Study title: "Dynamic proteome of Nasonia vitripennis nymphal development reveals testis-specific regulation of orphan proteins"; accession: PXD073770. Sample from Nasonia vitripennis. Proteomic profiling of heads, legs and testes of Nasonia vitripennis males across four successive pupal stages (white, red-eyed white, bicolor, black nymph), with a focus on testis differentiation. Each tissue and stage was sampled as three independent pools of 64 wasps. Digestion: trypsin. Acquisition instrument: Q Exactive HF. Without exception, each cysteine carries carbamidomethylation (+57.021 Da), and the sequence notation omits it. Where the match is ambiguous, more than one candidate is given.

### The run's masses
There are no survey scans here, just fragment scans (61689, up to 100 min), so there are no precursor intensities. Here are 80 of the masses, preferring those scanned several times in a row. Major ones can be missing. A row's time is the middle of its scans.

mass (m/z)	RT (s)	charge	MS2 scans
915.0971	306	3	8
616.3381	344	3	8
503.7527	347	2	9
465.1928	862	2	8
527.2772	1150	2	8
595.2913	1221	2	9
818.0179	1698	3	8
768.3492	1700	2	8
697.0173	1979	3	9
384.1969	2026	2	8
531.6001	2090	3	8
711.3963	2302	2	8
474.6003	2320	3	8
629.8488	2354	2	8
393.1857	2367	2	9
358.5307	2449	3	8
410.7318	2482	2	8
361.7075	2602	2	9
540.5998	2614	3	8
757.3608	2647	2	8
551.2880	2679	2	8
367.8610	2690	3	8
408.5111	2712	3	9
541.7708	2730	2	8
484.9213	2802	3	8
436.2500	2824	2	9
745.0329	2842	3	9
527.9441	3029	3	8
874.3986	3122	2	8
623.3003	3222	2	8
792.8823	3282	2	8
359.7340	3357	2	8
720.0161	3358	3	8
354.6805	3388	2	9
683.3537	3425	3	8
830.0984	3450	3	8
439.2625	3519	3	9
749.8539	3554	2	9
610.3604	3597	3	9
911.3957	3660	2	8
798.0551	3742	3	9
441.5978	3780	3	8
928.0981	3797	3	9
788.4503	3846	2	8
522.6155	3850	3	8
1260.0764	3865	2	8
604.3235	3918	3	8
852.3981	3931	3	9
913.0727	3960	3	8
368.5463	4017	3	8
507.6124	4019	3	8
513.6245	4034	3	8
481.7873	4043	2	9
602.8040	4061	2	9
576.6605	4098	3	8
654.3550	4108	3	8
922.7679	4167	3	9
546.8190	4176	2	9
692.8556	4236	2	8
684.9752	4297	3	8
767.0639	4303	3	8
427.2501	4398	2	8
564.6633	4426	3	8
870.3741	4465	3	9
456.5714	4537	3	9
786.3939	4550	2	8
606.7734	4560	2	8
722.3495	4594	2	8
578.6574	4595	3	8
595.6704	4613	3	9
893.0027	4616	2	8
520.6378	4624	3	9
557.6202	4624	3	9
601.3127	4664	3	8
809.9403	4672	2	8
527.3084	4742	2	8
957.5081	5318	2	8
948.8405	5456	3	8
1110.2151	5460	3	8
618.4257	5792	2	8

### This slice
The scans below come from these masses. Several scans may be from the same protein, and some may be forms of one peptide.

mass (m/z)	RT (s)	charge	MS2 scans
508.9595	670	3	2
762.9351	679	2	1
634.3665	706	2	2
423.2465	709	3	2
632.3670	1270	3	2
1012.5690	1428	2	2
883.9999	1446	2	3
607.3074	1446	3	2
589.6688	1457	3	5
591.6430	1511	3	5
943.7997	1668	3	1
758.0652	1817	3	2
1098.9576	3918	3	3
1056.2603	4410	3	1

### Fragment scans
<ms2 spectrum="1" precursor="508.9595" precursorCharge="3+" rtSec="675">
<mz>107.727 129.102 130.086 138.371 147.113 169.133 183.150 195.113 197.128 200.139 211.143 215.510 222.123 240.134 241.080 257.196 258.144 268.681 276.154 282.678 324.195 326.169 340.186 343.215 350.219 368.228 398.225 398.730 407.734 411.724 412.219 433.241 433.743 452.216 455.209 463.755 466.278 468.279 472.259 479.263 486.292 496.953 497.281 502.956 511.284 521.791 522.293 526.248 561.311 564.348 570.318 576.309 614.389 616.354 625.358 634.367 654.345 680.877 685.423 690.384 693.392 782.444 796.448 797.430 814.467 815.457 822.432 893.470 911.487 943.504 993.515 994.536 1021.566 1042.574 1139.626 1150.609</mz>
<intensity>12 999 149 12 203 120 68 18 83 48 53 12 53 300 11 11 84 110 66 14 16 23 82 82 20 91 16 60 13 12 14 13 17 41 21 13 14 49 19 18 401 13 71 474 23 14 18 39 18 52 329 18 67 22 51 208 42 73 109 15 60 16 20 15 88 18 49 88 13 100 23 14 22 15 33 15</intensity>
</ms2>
ID: EKKPVEEAKPLEK (0.99)
Explained peaks:
  129.102 y1-H2O
  502.956 parent-H2O^3+
  486.292 y4
  570.318 y10^2+
  240.134 b2-H2O
  634.367 y11^2+
  147.113 y1
  130.086 y1-NH3
  169.133 internal-PV-CO
  685.423 y6
  943.504 y8
  368.228 b3-H2O
  893.470 b8-H2O
  814.467 y7
  258.144 b2
  197.128 internal-PV
  343.215 y6^2+
  340.186 internal-PLE
  680.877 b12-H2O^2+
  183.150 internal-PL-CO
  614.389 y5
  276.154 y2
  398.730 y7-H2O^2+
  693.392 b6-H2O
  211.143 internal-PL
  564.348 b5-H2O
  625.358 b11^2+
  822.432 b7-H2O
  468.279 y4-H2O
  200.139 internal-AK
  654.345 internal-PVEEAK
  526.248 internal-PVEEA
  1139.626 y10
  511.284 b9-H2O^2+
  326.169 internal-PVE
  616.354 b11-H2O^2+
  1021.566 b9-H2O
  796.448 y7-H2O
  472.259 y8^2+
  522.293 y9^2+ isotope
  561.311 y10-H2O^2+
  1042.574 y9
  797.430 y7-NH3
  282.678 b5-H2O^2+
  412.219 b7-NH3^2+
  521.791 y9^2+
  911.487 b8
  407.734 y7^2+
  411.724 b7-H2O^2+
  257.196 internal-KK

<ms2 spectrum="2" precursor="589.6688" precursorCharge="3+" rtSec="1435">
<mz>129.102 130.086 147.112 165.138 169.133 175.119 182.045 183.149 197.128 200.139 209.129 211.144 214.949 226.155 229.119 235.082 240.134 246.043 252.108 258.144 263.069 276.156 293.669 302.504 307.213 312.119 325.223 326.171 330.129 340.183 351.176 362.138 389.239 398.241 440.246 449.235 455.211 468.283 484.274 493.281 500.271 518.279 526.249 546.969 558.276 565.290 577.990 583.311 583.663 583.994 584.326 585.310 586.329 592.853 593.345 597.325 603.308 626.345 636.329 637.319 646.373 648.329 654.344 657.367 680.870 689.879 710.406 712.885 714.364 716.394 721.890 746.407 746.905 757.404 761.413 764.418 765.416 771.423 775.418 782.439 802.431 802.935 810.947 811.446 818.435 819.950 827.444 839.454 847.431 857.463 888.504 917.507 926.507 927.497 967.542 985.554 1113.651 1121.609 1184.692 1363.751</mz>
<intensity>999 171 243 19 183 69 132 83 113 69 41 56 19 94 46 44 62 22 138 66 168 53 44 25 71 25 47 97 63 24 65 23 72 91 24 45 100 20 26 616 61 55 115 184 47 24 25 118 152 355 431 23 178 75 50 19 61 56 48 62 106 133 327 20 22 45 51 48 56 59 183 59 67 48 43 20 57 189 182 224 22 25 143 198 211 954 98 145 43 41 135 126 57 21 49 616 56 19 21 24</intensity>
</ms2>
ID: KPVEEAKPLEKELEK (0.99)
Explained peaks:
  129.102 y1-H2O
  819.950 y14^2+
  493.281 y8^2+
  985.554 y8
  584.326 parent-NH3^3+ isotope
  583.994 parent-NH3^3+
  654.344 b6
  147.112 y1
  782.439 b7
  811.446 b14^2+ isotope
  771.423 y13^2+
  546.969 y14^3+
  169.133 internal-PV-CO
  721.890 y12^2+
  775.418 y6
  130.086 y1-NH3
  583.663 parent-H2O^3+
  810.947 b14^2+
  888.504 y7
  583.311 b5
  526.249 internal-PVEEA
  197.128 internal-PV
  646.373 y5
  455.211 internal-PVEE
  326.171 internal-PVE
  226.155 b2
  183.149 internal-PL-CO
  592.853 y10^2+
  389.239 y3
  307.213 b3-H2O
  200.139 internal-AK
  258.144 y2-H2O
  637.319 b6-NH3
  500.271 y4-H2O
  765.416 b7-NH3
  626.345 a6
  211.144 internal-PL
  1113.651 y9
  518.279 y4
  276.156 y2
  710.406 internal-PLEKEL
  967.542 y8-H2O
  636.329 b6-H2O
  757.404 y6-H2O
  712.885 y12-H2O^2+
  325.223 b3
  229.119 internal-VE
  689.879 b12^2+
  209.129 b2-NH3
  484.274 y8-H2O^2+
  802.935 b14-NH3^2+ isotope
  340.183 internal-PLE
  440.246 b8^2+
  565.290 b5-H2O
  802.431 b14-NH3^2+
  680.870 b12-H2O^2+
  1184.692 y10
  468.283 internal-KPLE
  657.367 y11^2+
  597.325 internal-PLEKE
  1121.609 b10
Looks chimeric with: EAEMIEQQAK, charge 2, m/z 588.78; its peaks: b3 330.129, y5 603.308, y6 716.394, y7 847.431

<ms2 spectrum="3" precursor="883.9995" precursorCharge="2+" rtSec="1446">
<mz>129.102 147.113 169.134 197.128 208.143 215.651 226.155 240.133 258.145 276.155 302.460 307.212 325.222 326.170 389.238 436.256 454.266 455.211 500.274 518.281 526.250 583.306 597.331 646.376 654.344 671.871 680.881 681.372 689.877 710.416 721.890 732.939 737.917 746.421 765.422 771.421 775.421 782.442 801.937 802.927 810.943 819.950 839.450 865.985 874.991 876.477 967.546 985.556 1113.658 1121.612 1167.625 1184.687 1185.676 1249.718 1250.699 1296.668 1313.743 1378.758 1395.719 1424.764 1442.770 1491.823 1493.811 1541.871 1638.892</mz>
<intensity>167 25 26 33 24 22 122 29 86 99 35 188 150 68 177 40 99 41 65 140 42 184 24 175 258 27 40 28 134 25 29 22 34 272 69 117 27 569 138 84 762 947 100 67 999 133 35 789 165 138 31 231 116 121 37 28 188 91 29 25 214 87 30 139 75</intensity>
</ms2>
Same neutral mass as scan 2, at another charge and at about the same time. Shared peaks include that scan's y5, y6, y8, y9, y10, y12^2+, y13^2+ and y14^2+.
ID: KPVEEAKPLEKELEK (0.99)
Explained peaks:
  874.991 parent-H2O^2+
  819.950 y14^2+
  985.556 y8
  810.943 b14^2+
  782.442 b7
  746.421 b13^2+
  654.344 b6
  1184.687 y10
  1442.770 y12
  307.212 b3-H2O
  1313.743 y11
  583.306 b5
  389.238 y3
  646.376 y5
  129.102 y1-H2O
  1113.658 y9
  325.222 b3
  518.281 y4
  801.937 b14-H2O^2+
  1121.612 b10
  689.877 b12^2+
  226.155 b2
  1249.718 b11
  771.421 y13^2+
  454.266 b4
  276.155 y2
  1378.758 b12
  1491.823 b13
  258.145 y2-H2O
  1638.892 y14
  765.422 b7-NH3
  326.170 internal-PVE
  500.274 y4-H2O
  526.250 internal-PVEEA
  455.211 internal-PVEE
  680.881 b12-H2O^2+
  436.256 b4-H2O
  967.546 y8-H2O
  737.917 b13-NH3^2+
  197.128 internal-PV
  721.890 y12^2+
  681.372 b12-NH3^2+
  775.421 y6
  169.134 internal-PV-CO
  147.113 y1
  1424.764 y12-H2O
  208.143 b2-H2O

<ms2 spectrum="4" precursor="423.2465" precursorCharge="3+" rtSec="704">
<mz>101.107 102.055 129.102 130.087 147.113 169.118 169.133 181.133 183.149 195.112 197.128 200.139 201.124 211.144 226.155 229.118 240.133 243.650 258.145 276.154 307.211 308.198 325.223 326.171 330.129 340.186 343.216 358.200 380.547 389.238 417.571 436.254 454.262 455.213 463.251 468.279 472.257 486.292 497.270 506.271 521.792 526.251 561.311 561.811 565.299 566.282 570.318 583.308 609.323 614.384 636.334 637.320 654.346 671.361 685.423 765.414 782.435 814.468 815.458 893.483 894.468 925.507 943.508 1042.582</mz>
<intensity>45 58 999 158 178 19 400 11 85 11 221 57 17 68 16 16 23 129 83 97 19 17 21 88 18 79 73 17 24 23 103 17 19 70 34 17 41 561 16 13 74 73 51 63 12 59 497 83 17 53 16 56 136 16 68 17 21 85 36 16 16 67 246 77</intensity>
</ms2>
Against scan 1, this peptide measures about 257.14 Da lighter. Recurring here: that scan's y6, y6^2+, y7, y8, y8^2+, y9, y9^2+ and y10^2+. Moved by the same mass: that scan's b8 to 654.346 (b6 here).
ID: KPVEEAKPLEK (0.99)
Explained peaks:
  129.102 y1-H2O
  486.292 y4
  570.318 y10^2+
  169.133 internal-PV-CO
  943.508 y8
  197.128 internal-PV
  147.113 y1
  130.087 y1-NH3
  654.346 b6
  243.650 y4^2+
  417.571 parent-NH3^3+
  276.154 y2
  326.171 internal-PVE
  183.149 internal-PL-CO
  814.468 y7
  583.308 b5
  258.145 y2-H2O
  340.186 internal-PLE
  1042.582 y9
  521.792 y9^2+
  526.251 internal-PVEEA
  343.216 y6^2+
  455.213 internal-PVEE
  211.144 internal-PL
  685.423 y6
  925.507 y8-H2O
  561.811 y10-NH3^2+
  566.282 b5-NH3
  102.055 imm E
  200.139 internal-AK
  637.320 b6-NH3
  614.384 y5
  561.311 b10^2+
  101.107 a1
  472.257 y8^2+
  463.251 y8-H2O^2+
  380.547 y10^3+
  389.238 y3
  782.435 b7
  325.223 b3
  454.262 b4
  307.211 b3-H2O
  330.129 internal-EEA
  468.279 y4-H2O
  436.254 b4-H2O
  308.198 b3-NH3
  201.124 internal-VE-CO
  765.414 b7-NH3
  229.118 internal-VE
  636.334 b6-H2O
  226.155 b2
  565.299 b5-H2O

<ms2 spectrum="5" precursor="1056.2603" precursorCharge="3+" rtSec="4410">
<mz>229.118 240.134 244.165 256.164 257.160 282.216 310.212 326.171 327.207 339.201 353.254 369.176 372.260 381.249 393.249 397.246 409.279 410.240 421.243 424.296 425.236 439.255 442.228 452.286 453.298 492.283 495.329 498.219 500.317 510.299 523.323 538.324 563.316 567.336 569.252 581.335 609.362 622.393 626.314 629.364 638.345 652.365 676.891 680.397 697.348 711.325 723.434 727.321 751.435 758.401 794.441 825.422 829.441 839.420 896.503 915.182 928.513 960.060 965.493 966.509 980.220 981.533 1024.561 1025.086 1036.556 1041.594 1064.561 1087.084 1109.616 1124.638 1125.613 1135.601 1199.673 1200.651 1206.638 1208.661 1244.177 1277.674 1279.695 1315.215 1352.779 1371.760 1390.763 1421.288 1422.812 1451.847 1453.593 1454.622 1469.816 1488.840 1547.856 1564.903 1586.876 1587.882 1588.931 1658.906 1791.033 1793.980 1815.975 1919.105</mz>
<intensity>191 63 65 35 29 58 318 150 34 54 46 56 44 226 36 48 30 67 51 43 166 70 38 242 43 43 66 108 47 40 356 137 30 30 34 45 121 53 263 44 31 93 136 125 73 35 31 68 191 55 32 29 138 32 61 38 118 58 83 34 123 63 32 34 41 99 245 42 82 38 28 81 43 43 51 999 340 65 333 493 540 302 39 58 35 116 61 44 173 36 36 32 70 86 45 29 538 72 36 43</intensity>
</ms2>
ID: VEPVIAAAPAAEEKPEIVPTLLVAEEQKPK (0.99)
Explained peaks:
  1208.661 y22^2+
  1352.779 y12
  1791.033 y16
  1315.215 y25^2+
  523.323 internal-PVIAAA
  1244.177 y23^2+
  1279.695 y24^2+
  310.212 internal-PVI
  1371.760 y26^2+
  626.314 internal-PAAEEK
  452.286 internal-PVIAA
  381.249 internal-PVIA
  229.118 b2
  751.435 b8
  1469.816 y28^2+
  425.236 b4
  326.171 b3
  829.441 y7
  538.324 b5
  676.891 y12^2+
  680.397 b7
  980.220 y28^3+
  609.362 b6
  928.513 y8
  1451.847 y13
  498.219 internal-PAAEE
  1041.594 y9
  439.255 internal-EPVI
  244.165 y2
  240.134 internal-AAP
  1421.288 y27^2+
  960.060 y17^2+
  369.176 internal-PAAE
  758.401 y6
  397.246 a4
  500.317 y4
  372.260 y3
  629.364 y5
  1199.673 y22-H2O^2+
  1919.105 y17
  1124.638 y20^2+
  256.164 internal-IAA
  1564.903 y14
  1024.561 y9-NH3
  723.434 a8
  257.160 internal-QK

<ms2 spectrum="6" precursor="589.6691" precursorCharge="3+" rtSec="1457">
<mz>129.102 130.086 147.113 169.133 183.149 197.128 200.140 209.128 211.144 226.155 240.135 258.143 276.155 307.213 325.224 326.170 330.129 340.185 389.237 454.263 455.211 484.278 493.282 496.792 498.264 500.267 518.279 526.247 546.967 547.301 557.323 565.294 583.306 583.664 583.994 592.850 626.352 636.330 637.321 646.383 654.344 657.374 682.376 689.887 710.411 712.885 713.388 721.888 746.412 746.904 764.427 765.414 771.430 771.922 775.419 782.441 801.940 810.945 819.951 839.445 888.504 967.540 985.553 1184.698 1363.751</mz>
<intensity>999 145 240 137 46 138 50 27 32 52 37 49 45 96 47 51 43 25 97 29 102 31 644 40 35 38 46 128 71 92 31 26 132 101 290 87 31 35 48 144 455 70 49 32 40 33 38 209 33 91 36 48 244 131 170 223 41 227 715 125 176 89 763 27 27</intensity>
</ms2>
Same precursor as scan 2 and at about the same time. Recurring here: scan 2's y8^2+, y10, y10^2+, y11^2+, y12^2+, y13^2+, y14^2+ and y14^3+.
ID: KPVEEAKPLEKELEK (0.99)
Explained peaks:
  129.102 y1-H2O
  985.553 y8
  819.951 y14^2+
  493.282 y8^2+
  654.344 b6
  583.994 parent-NH3^3+
  771.430 y13^2+
  147.113 y1
  810.945 b14^2+
  782.441 b7
  721.888 y12^2+
  888.504 y7
  775.419 y6
  130.086 y1-NH3
  646.383 y5
  197.128 internal-PV
  169.133 internal-PV-CO
  583.306 b5
  526.247 internal-PVEEA
  455.211 internal-PVEE
  583.664 parent-H2O^3+
  389.237 y3
  307.213 b3-H2O
  547.301 y14^3+ isotope
  967.540 y8-H2O
  592.850 y10^2+
  546.967 y14^3+
  657.374 y11^2+
  226.155 b2
  326.170 internal-PVE
  200.140 internal-AK
  258.143 y2-H2O
  765.414 b7-NH3
  637.321 b6-NH3
  325.224 b3
  183.149 internal-PL-CO
  518.279 y4
  276.155 y2
  330.129 internal-EEA
  801.940 b14-H2O^2+
  710.411 internal-PLEKEL
  496.792 b9^2+
  500.267 y4-H2O
  713.388 y12-NH3^2+
  764.427 b7-H2O
  636.330 b6-H2O
  746.412 b13^2+
  712.885 y12-H2O^2+
  211.144 internal-PL
  689.887 b12^2+
  626.352 a6
  557.323 y9^2+
  484.278 y8-H2O^2+
  454.263 b4
  209.128 b2-NH3
  1184.698 y10
  565.294 b5-H2O
  340.185 internal-PLE

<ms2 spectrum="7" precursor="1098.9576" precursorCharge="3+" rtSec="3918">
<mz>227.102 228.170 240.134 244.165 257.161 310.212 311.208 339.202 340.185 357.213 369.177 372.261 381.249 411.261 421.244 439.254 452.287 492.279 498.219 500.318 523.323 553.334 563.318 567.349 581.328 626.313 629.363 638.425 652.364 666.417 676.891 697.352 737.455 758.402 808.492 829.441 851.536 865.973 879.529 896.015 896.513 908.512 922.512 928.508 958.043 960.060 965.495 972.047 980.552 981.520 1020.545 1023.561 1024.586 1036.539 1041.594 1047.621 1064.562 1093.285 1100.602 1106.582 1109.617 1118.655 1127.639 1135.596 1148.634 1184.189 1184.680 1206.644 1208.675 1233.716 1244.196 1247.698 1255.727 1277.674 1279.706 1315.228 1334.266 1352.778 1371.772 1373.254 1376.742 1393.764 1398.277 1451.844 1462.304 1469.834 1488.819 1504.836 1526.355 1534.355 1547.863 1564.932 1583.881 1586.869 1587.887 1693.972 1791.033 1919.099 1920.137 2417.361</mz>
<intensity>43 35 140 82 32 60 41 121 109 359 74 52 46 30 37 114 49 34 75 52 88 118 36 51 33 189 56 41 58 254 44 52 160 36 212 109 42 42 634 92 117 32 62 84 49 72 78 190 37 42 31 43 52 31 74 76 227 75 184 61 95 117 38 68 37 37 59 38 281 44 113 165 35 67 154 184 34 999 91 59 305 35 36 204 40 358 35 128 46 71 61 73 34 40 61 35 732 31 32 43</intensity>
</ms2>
Compared with scan 5, the neutral mass is about 128.09 Da heavier. Recurring here: scan 5's y16, y17^2+, y22^2+, y23^2+, y24^2+, y25^2+, y26^2+ and y28^2+. Shifted by that mass: scan 5's b2 to 357.213 (b3 here), b4 to 553.334 (b5 here), b5 to 666.417 (b6 here), b6 to 737.455 (b7 here), b7 to 808.492 (b8 here).
ID: KVEPVIAAAPAAEEKPEIVPTLLVAEEQKPK (0.99)
Explained peaks:
  1352.778 y12
  1791.033 y16
  879.529 b9
  357.213 b3
  1469.834 y28^2+
  1376.742 b14
  1208.675 y22^2+
  666.417 b6
  808.492 b8
  1451.844 y13
  972.047 b19^2+
  626.313 internal-PAAEEK
  1315.228 y25^2+
  1247.698 b13
  737.455 b7
  1279.706 y24^2+
  240.134 internal-AAP
  1504.836 b15
  339.202 b3-H2O
  553.334 b5
  896.513 y16^2+ isotope
  1118.655 b12
  439.254 internal-EPVI
  1244.196 y23^2+
  829.441 y7
  340.185 b3-NH3
  896.015 y16^2+
  1371.772 y26^2+
  523.323 internal-PVIAAA
  928.508 y8
  244.165 y2
  1047.621 b11
  498.219 internal-PAAEE
  1093.285 parent-NH3^3+
  1041.594 y9
  369.177 internal-PAAE
  1564.932 y14
  960.060 y17^2+
  1534.355 y29^2+
  922.512 b18^2+
  310.212 internal-PVI
  629.363 y5
  500.318 y4
  1024.586 y18^2+
  372.261 y3
  452.287 internal-PVIAA
  381.249 internal-PVIA
  1526.355 b29^2+
  676.891 y12^2+
  1233.716 b24^2+
  227.102 internal-EP
  865.973 b17^2+
  851.536 a9
  638.425 a6
  1462.304 b28^2+
  1127.639 b22^2+
  1184.189 b23^2+
  758.402 y6
  1398.277 b27^2+
  1255.727 y11
  1693.972 y15
  228.170 b2
  1583.881 y30^2+
  257.161 internal-QK
  411.261 internal-IVPT

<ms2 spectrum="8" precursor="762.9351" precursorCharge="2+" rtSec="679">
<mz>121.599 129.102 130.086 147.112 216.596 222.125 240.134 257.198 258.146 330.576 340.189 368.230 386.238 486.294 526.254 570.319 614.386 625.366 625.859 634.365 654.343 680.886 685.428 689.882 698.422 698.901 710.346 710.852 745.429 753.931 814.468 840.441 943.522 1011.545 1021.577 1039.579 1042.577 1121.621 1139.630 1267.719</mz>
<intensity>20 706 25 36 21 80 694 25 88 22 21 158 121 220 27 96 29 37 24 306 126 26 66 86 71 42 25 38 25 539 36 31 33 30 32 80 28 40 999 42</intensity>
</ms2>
Same neutral mass as scan 1, in a different charge state and at about the same time. Shared peaks include that scan's y5, y6, y7, y8, y9, y10, y10^2+ and y11^2+.
ID: EKKPVEEAKPLEK (0.99)
Explained peaks:
  1139.630 y10
  129.102 y1-H2O
  240.134 b2-H2O
  753.931 parent-H2O^2+
  634.365 y11^2+
  486.294 y4
  368.230 b3-H2O
  654.343 internal-PVEEAK
  386.238 b3
  570.319 y10^2+
  258.146 b2
  689.882 b12^2+
  1039.579 b9
  698.422 y12^2+
  685.428 y6
  1267.719 y11
  1121.621 y10-H2O
  625.366 b11^2+
  147.112 y1
  814.468 y7
  943.522 y8
  1021.577 b9-H2O
  840.441 b7
  614.386 y5
  1042.577 y9
  526.254 internal-PVEEA
  680.886 b12-H2O^2+
  130.086 y1-NH3
  257.198 internal-KK
  625.859 y11-NH3^2+
  340.189 internal-PLE

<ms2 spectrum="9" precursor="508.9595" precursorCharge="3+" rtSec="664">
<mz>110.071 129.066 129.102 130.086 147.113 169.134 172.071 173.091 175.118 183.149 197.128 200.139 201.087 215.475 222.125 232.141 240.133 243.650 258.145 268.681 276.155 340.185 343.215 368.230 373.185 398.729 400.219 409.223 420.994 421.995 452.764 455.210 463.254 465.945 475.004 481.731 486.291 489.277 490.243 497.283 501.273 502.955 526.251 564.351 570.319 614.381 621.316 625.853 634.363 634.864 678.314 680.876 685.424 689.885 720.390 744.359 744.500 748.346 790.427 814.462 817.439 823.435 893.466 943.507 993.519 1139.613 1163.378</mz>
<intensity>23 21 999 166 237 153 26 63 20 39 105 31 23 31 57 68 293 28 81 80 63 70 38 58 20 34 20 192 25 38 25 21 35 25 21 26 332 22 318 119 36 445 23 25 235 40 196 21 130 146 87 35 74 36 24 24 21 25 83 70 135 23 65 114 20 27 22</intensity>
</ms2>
Same precursor as scan 1 and at about the same time. Shared peaks include scan 1's y4, y5, y6, y6^2+, y7, y8, y10^2+ and y11^2+.
ID: EKKPVEEAKPLEK (0.99)
Explained peaks:
  129.102 y1-H2O
  502.955 parent-H2O^3+
  486.291 y4
  240.133 b2-H2O
  147.113 y1
  570.319 y10^2+
  130.086 y1-NH3
  169.134 internal-PV-CO
  634.864 y11^2+ isotope
  634.363 y11^2+
  943.507 y8
  197.128 internal-PV
  258.145 b2
  685.424 y6
  814.462 y7
  340.185 internal-PLE
  893.466 b8-H2O
  276.155 y2
  173.091 internal-EA-CO
  368.230 b3-H2O
  614.381 y5
  343.215 y6^2+
  689.885 b12^2+
  680.876 b12-H2O^2+
  463.254 y8-H2O^2+
  398.729 y7-H2O^2+
  200.139 internal-AK
  243.650 y4^2+
  465.945 y12^3+
  564.351 b5-H2O
  201.087 internal-EA
  526.251 internal-PVEEA
  625.853 y11-NH3^2+
  455.210 internal-PVEE

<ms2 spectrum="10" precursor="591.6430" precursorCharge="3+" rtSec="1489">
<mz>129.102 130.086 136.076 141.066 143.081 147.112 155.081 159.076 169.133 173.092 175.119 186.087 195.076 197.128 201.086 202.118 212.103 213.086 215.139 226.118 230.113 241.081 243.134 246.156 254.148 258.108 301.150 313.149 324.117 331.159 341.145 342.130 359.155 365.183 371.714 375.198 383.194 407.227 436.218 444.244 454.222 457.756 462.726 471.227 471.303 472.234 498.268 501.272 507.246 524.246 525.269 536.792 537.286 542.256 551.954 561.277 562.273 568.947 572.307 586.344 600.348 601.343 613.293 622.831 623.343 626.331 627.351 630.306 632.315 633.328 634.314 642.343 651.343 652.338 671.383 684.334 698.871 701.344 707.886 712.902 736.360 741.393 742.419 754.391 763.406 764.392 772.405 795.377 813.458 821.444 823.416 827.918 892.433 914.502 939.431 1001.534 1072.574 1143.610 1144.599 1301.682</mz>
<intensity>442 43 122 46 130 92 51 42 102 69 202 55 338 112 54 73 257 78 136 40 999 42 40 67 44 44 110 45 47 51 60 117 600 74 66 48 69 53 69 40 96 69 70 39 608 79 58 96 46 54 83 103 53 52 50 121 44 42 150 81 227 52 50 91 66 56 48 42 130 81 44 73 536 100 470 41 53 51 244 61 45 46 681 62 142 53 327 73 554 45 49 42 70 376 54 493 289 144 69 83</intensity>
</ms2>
ID: TQEIGTAASTAAAEPAKR (0.99)
Explained peaks:
  230.113 b2
  742.419 y7
  471.303 y4
  359.155 b3
  813.458 y8
  651.343 y14^2+
  1001.534 y10
  671.383 y6
  914.502 y9
  772.405 y16^2+
  1072.574 y11
  212.103 b2-H2O
  707.886 y15^2+
  600.348 y5
  175.119 y1
  572.307 y12^2+
  1143.610 y12
  763.406 y16-H2O^2+
  215.139 internal-EI-CO
  143.081 internal-AA
  342.130 b3-NH3
  301.150 internal-GTAA
  536.792 y11^2+
  501.272 y10^2+
  622.831 y13^2+
  1301.682 y14
  472.234 b4
  213.086 b2-NH3
  642.343 y14-H2O^2+
  202.118 a2
  457.756 y9^2+
  173.092 internal-TA
  371.714 y7^2+
  341.145 b3-H2O
  201.086 internal-AE
  698.871 y15-H2O^2+
  407.227 y8^2+
  701.344 b7
  331.159 a3
  155.081 internal-TA-H2O
  141.066 internal-GT-H2O
  258.108 internal-QE
  630.306 b6
  827.918 y17-NH3^2+
  159.076 internal-GT
  243.134 internal-EI
  444.244 a4

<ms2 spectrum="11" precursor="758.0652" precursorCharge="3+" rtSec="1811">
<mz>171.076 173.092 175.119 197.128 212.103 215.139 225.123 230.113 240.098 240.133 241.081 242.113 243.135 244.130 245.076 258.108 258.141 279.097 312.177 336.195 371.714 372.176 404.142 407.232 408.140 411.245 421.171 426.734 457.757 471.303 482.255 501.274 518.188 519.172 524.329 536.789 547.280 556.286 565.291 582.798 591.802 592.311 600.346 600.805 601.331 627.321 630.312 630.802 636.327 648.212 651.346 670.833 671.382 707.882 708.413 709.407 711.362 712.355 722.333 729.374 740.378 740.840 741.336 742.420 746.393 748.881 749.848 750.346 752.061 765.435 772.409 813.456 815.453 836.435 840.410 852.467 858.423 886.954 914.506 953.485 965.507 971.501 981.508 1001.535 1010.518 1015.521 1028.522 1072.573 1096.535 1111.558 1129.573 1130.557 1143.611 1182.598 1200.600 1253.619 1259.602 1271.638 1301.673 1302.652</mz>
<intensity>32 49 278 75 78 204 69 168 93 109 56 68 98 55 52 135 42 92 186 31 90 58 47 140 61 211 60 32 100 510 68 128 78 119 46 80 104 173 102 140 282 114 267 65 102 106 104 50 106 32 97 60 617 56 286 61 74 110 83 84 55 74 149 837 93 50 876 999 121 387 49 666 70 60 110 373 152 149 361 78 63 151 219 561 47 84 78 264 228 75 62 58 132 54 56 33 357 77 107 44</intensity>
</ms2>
Against scan 10, the neutral mass is about 499.27 Da heavier. Shared peaks include that scan's y10^2+, y11, y11^2+, y12, y14, y14^2+, y15^2+ and y16^2+. Moved by the same mass: that scan's b2 to 729.374 (b6 here), b3 to 858.423 (b7 here), b4 to 971.501 (b8 here), b6 to 1129.573 (b10 here), b7 to 1200.600 (b11 here).
ID: EIEKTQEIGTAASTAAAEPAKR (0.99)
Explained peaks:
  742.420 y7
  813.456 y8
  671.382 y6
  1001.535 y10
  471.303 y4
  914.506 y9
  591.802 b11-H2O^2+
  175.119 y1
  600.346 y5
  1072.573 y11
  215.139 a2
  556.286 b10-H2O^2+
  230.113 internal-TQ
  858.423 b7
  971.501 b8
  886.954 y18^2+
  407.232 y8^2+
  1143.611 y12
  501.274 y10^2+
  752.061 parent-H2O^3+
  840.410 b7-H2O
  712.355 b6-NH3
  1301.673 y14
  636.327 b12^2+
  627.321 b12-H2O^2+
  565.291 b10^2+
  457.757 y9^2+
  243.135 b2
  651.346 y14^2+
  371.714 y7^2+
  729.374 b6
  1015.521 y20^2+
  536.789 y11^2+
  1028.522 b9
  953.485 b8-H2O
  212.103 internal-TQ-H2O
  1271.638 b12
  1111.558 b10-H2O
  711.362 b6-H2O
  225.123 b2-H2O
  482.255 b4-H2O
  600.805 b11^2+
  1129.573 b10
  836.435 y17^2+
  670.833 b13-H2O^2+
  372.176 b3
  1200.600 b11
  707.882 y15^2+
  244.130 internal-TAA
  1182.598 b11-H2O
  772.409 y16^2+
  173.092 internal-TA
  1010.518 b9-H2O
  1253.619 b12-H2O
  336.195 y6^2+
Looks chimeric with: QEYDESGPSIVHR, charge 2, m/z 758.85; its peaks: b2 258.108, y2 312.177, y3 411.245, b3 421.171, y4 524.329, y6 708.413, y7 765.435, y8 852.467, y9 981.508, y10 1096.535, y11 1259.602

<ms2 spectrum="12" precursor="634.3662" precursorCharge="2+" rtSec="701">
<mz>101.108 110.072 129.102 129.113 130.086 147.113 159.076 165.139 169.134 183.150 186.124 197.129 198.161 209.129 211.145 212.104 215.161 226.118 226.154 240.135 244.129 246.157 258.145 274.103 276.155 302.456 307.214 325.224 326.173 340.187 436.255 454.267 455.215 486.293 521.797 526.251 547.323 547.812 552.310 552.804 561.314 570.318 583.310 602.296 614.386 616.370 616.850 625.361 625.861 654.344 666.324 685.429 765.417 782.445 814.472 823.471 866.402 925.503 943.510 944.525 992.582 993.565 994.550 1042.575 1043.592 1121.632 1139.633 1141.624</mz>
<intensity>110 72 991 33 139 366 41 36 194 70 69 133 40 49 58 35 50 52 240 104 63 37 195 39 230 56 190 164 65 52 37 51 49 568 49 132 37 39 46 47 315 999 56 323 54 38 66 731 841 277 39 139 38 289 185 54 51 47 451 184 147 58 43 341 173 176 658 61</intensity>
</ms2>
The same neutral mass as scan 4, at another charge and at about the same time. The peaks in common include that scan's y4, y5, y6, y7, y8, y9, y9^2+ and y10^2+.
ID: KPVEEAKPLEK (0.99)
Explained peaks:
  570.318 y10^2+
  129.102 y1-H2O
  625.861 parent-NH3^2+
  625.361 parent-H2O^2+
  1139.633 y10
  486.293 y4
  943.510 y8
  147.113 y1
  1042.575 y9
  561.314 b10^2+
  782.445 b7
  654.344 b6
  226.154 b2
  276.155 y2
  258.145 y2-H2O
  169.134 internal-PV-CO
  307.214 b3-H2O
  814.472 y7
  1121.632 b10
  325.224 b3
  992.582 b9
  685.429 y6
  130.086 y1-NH3
  197.129 internal-PV
  526.251 internal-PVEEA
  101.108 a1
  183.150 internal-PL-CO
  326.173 internal-PVE
  211.145 internal-PL
  583.310 b5
  614.386 y5
  340.187 internal-PLE
  454.267 b4
  209.129 b2-NH3
  521.797 y9^2+
  455.215 internal-PVEE
  925.503 y8-H2O
  552.804 b10-NH3^2+
  552.310 b10-H2O^2+
  198.161 a2
  765.417 b7-NH3
  436.255 b4-H2O

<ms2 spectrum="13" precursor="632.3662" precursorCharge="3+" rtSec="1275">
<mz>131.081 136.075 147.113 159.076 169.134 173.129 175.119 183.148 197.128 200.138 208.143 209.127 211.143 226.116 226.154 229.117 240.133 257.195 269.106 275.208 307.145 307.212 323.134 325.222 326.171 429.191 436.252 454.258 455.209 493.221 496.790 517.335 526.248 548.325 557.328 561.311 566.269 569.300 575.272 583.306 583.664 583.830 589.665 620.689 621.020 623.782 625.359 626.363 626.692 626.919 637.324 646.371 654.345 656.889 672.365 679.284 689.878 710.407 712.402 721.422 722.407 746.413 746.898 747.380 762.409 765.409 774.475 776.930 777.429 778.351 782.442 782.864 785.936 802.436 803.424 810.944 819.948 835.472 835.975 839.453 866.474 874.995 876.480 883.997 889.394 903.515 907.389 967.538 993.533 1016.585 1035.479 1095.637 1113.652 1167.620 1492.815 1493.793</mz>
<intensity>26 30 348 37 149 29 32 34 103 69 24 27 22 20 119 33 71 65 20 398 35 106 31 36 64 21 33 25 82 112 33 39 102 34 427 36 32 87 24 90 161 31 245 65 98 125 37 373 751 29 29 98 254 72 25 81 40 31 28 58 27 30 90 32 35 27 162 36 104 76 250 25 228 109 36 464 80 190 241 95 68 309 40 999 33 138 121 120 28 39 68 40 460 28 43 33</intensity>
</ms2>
Against scan 6, this peptide measures about 128.09 Da heavier. Shared peaks include that scan's b5, b6, b7, b9^2+, b12^2+, b13^2+, b14^2+ and y1. Moved by the same mass: that scan's y3 to 517.335 (y4 here), y4 to 646.371 (y5 here), y5 to 774.475 (y6 here), y6 to 903.515 (y7 here), y7 to 1016.585 (y8 here).
ID: KPVEEAKPLEKELEKK (0.99)
Explained peaks:
  883.997 y15^2+
  626.692 parent-NH3^3+
  810.944 b14^2+
  1113.652 y9
  557.328 y9^2+
  275.208 y2
  626.363 parent-H2O^3+
  147.113 y1
  874.995 b15^2+
  654.345 b6
  782.442 b7
  589.665 y15^3+
  835.975 y14^2+ isotope
  785.936 y13^2+
  835.472 y14^2+
  774.475 y6
  169.134 internal-PV-CO
  903.515 y7
  226.154 b2
  802.436 b14-NH3^2+
  307.212 b3-H2O
  777.429 y13-NH3^2+
  197.128 internal-PV
  526.248 internal-PVEEA
  646.371 y5
  583.306 b5
  455.209 internal-PVEE
  656.889 y11^2+
  200.138 internal-AK
  866.474 b15-NH3^2+
  257.195 y2-H2O
  326.171 internal-PVE
  721.422 y12^2+
  689.878 b12^2+
  1095.637 y9-H2O
  1016.585 y8
  517.335 y4
  625.359 b11^2+
  561.311 b10^2+
  776.930 y13-H2O^2+
  325.222 b3
  183.148 internal-PL-CO
  548.325 y9-H2O^2+
  229.117 internal-VE
  496.790 b9^2+
  436.252 b4-H2O
  710.407 internal-PLEKEL
  746.413 b13^2+
  637.324 b6-NH3
  712.402 y12-H2O^2+
  765.409 b7-NH3
  209.127 b2-NH3
  454.258 b4
  208.143 b2-H2O
  211.143 internal-PL

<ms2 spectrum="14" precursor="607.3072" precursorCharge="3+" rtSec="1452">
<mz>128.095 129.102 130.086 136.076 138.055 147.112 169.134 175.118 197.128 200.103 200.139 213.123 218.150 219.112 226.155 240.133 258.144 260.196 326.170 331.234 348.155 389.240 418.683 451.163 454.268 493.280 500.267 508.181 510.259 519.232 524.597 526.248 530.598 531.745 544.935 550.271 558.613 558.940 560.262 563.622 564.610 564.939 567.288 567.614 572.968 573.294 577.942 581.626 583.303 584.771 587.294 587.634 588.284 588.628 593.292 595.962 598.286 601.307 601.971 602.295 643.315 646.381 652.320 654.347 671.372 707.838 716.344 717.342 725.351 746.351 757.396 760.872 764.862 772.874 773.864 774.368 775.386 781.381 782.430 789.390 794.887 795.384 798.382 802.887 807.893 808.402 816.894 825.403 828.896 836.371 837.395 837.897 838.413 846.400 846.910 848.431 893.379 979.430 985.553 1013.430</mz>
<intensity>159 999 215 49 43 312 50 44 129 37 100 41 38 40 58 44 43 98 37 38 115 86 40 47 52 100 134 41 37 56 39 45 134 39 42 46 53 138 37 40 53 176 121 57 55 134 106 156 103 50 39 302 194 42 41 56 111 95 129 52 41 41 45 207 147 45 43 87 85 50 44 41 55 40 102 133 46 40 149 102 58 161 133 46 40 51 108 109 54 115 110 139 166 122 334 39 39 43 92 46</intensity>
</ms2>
Compared with scan 6, this peptide measures about 52.91 Da heavier. The peaks in common include scan 6's b2, b4, b5, b6, b7, y1, y3 and y5. Moved by the same mass, divided by the ion's charge: that scan's b12^2+ to 716.344, b13^2+ to 772.874, b14^2+ to 837.395, y14^2+ to 846.400, y14^3+ to 564.610.
ID: KPVEEAKPLEKELEK, carrying an iron(III) ion in place of three protons (+52.911 Da) at an undetermined site (0.90)
Explained peaks:
  129.102 y1-H2O
  147.112 y1
  130.086 y1-NH3
  654.347 b6
  782.430 b7
  837.897 y14-NH3^2+
  500.267 y4-H2O
  846.400 y14^2+
  837.395 b14^2+
  583.303 b5
  601.307 parent-H2O^3+
  389.240 y3
  226.155 b2
  828.896 b14-NH3^2+
  564.610 y14^3+
  454.268 b4
  707.838 b12-NH3^2+
  526.248 internal-PVEEA
  716.344 b12^2+
  258.144 y2-H2O
  646.381 y5
  643.315 b11-NH3^2+
  772.874 b13^2+
  326.170 internal-PVE

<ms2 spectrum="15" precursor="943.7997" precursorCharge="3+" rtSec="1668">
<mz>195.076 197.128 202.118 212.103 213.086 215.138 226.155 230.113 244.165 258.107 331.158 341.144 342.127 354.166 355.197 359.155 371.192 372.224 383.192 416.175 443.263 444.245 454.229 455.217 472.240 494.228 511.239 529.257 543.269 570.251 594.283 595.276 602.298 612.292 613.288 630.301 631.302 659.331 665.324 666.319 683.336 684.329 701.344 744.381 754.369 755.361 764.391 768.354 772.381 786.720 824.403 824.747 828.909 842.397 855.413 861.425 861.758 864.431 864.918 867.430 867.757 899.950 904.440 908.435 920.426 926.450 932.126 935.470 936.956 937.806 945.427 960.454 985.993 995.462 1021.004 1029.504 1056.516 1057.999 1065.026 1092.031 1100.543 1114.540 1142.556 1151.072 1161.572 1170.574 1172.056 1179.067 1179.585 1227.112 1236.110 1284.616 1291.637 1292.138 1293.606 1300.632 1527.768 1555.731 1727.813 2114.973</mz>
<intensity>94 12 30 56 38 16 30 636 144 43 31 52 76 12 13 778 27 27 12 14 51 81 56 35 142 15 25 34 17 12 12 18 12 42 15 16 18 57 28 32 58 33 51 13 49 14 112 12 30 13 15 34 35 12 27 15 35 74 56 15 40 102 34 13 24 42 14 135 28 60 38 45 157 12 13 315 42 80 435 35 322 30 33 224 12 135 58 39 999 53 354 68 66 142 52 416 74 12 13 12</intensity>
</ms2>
Compared with scan 10, this peptide measures about 1056.47 Da heavier. Shared peaks include scan 10's b2, b3, b4, b6 and b7. Moved by the same mass, divided by the ion's charge: scan 10's y4 to 1527.768 (y14 here), y7^2+ to 899.950 (y17^2+ here), y10^2+ to 1029.504 (y20^2+ here), y11^2+ to 1065.026 (y21^2+ here), y12^2+ to 1100.543 (y22^2+ here).
ID: TQEIGTAASTAAAEPAKRDTAESEAQPK (0.99)
Explained peaks:
  1179.585 y24^2+
  359.155 b3
  230.113 b2
  1065.026 y21^2+
  1300.632 y26^2+
  1236.110 y25^2+
  1100.543 y22^2+
  1029.504 y20^2+
  1151.072 y23^2+
  985.993 b20^2+
  244.165 y2
  1292.138 y26-NH3^2+
  472.240 b4
  935.470 b19^2+
  1170.574 y24-H2O^2+
  764.391 y14^2+
  899.950 y17^2+
  444.245 a4
  342.127 b3-NH3
  1527.768 y14
  864.431 y16^2+
  1284.616 b14-H2O
  1291.637 y26-H2O^2+
  937.806 parent-H2O^3+
  683.336 b7-H2O
  659.331 y6
  212.103 b2-H2O
  454.229 b4-H2O
  1227.112 y25-H2O^2+
  341.144 b3-H2O
  1293.606 b26^2+
  701.344 b7
  443.263 y4
  754.369 b8-H2O
  960.454 b10
  258.107 internal-QE
  926.450 b19-H2O^2+
  1056.516 y21-NH3^2+
  612.292 b6-H2O
  867.757 y26^3+ isotope
  213.086 b2-NH3
  828.909 y15^2+
  455.217 b4-NH3
  1092.031 y22-NH3^2+
  529.257 b5
  684.329 b7-NH3
  1142.556 y23-NH3^2+
  331.158 a3
  202.118 a2
  772.381 b8
  226.155 y2-H2O
  372.224 y3
  371.192 internal-QEI
  855.413 y16-H2O^2+
  630.301 b6
  867.430 y26^3+
  613.288 b6-NH3
  416.175 internal-SEAQ
  755.361 b8-NH3
  1021.004 y20-NH3^2+
  744.381 a8
  355.197 y3-NH3
  842.397 b9-NH3

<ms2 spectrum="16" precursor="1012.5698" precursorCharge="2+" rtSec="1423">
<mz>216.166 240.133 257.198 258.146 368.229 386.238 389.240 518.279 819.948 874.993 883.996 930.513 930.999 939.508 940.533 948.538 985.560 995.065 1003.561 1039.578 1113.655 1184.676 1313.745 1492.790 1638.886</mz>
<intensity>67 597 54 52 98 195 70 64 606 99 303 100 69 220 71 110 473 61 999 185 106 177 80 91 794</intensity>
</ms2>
Against scan 6, this peptide measures about 257.14 Da heavier. The peaks in common include that scan's y3, y4, y8, y10 and y14^2+. Moved by the same mass, divided by the ion's charge: scan 6's b7 to 1039.578 (b9 here), b13^2+ to 874.993 (b15^2+ here), b14^2+ to 939.508 (b16^2+ here).
ID: EKKPVEEAKPLEKELEK (0.99)
Explained peaks:
  1003.561 parent-H2O^2+
  1638.886 y14
  819.948 y14^2+
  240.133 b2-H2O
  985.560 y8
  883.996 y15^2+
  939.508 b16^2+
  386.238 b3
  1039.578 b9
  1184.676 y10
  1113.655 y9
  930.513 b16-H2O^2+
  874.993 b15^2+
  368.229 b3-H2O
  1313.745 y11
  389.240 y3
  930.999 b16-NH3^2+
  518.279 y4
  257.198 internal-KK
  258.146 b2

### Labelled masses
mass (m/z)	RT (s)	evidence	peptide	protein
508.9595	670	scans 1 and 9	EKKPVEEAKPLEK	Uncharacterized protein (A0A7M7IMA8)
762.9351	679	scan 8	EKKPVEEAKPLEK	Uncharacterized protein (A0A7M7IMA8)
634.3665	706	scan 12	KPVEEAKPLEK	Uncharacterized protein (A0A7M7IMA8)
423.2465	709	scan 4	KPVEEAKPLEK	Uncharacterized protein (A0A7M7IMA8)
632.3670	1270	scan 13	KPVEEAKPLEKELEKK	Uncharacterized protein (A0A7M7IMA8)
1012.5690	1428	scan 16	EKKPVEEAKPLEKELEK	Uncharacterized protein (A0A7M7IMA8)
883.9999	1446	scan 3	KPVEEAKPLEKELEK	Uncharacterized protein (A0A7M7IMA8)
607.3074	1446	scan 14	KPVEEAKPLEKELEK, carrying an iron(III) ion in place of three protons (+52.911 Da) at an undetermined site	Uncharacterized protein (A0A7M7IMA8)
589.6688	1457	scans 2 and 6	KPVEEAKPLEKELEK	Uncharacterized protein (A0A7M7IMA8)
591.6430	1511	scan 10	TQEIGTAASTAAAEPAKR	Uncharacterized protein (A0A7M7IMA8)
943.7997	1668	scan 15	TQEIGTAASTAAAEPAKRDTAESEAQPK	Uncharacterized protein (A0A7M7IMA8)
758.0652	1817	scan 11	EIEKTQEIGTAASTAAAEPAKR	Uncharacterized protein (A0A7M7IMA8)
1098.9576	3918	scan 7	KVEPVIAAAPAAEEKPEIVPTLLVAEEQKPK	Uncharacterized protein (A0A7M7IMA8)
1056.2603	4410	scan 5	VEPVIAAAPAAEEKPEIVPTLLVAEEQKPK	Uncharacterized protein (A0A7M7IMA8)

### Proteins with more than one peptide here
- Scans 1, 2, 3, 4, 5, 6, 7, 8, 9, 10, 11, 12, 13, 14, 15 and 16: 10 peptides of Uncharacterized protein (A0A7M7IMA8). These scans cover residues 224-271 and 297-328 of its 524 residues.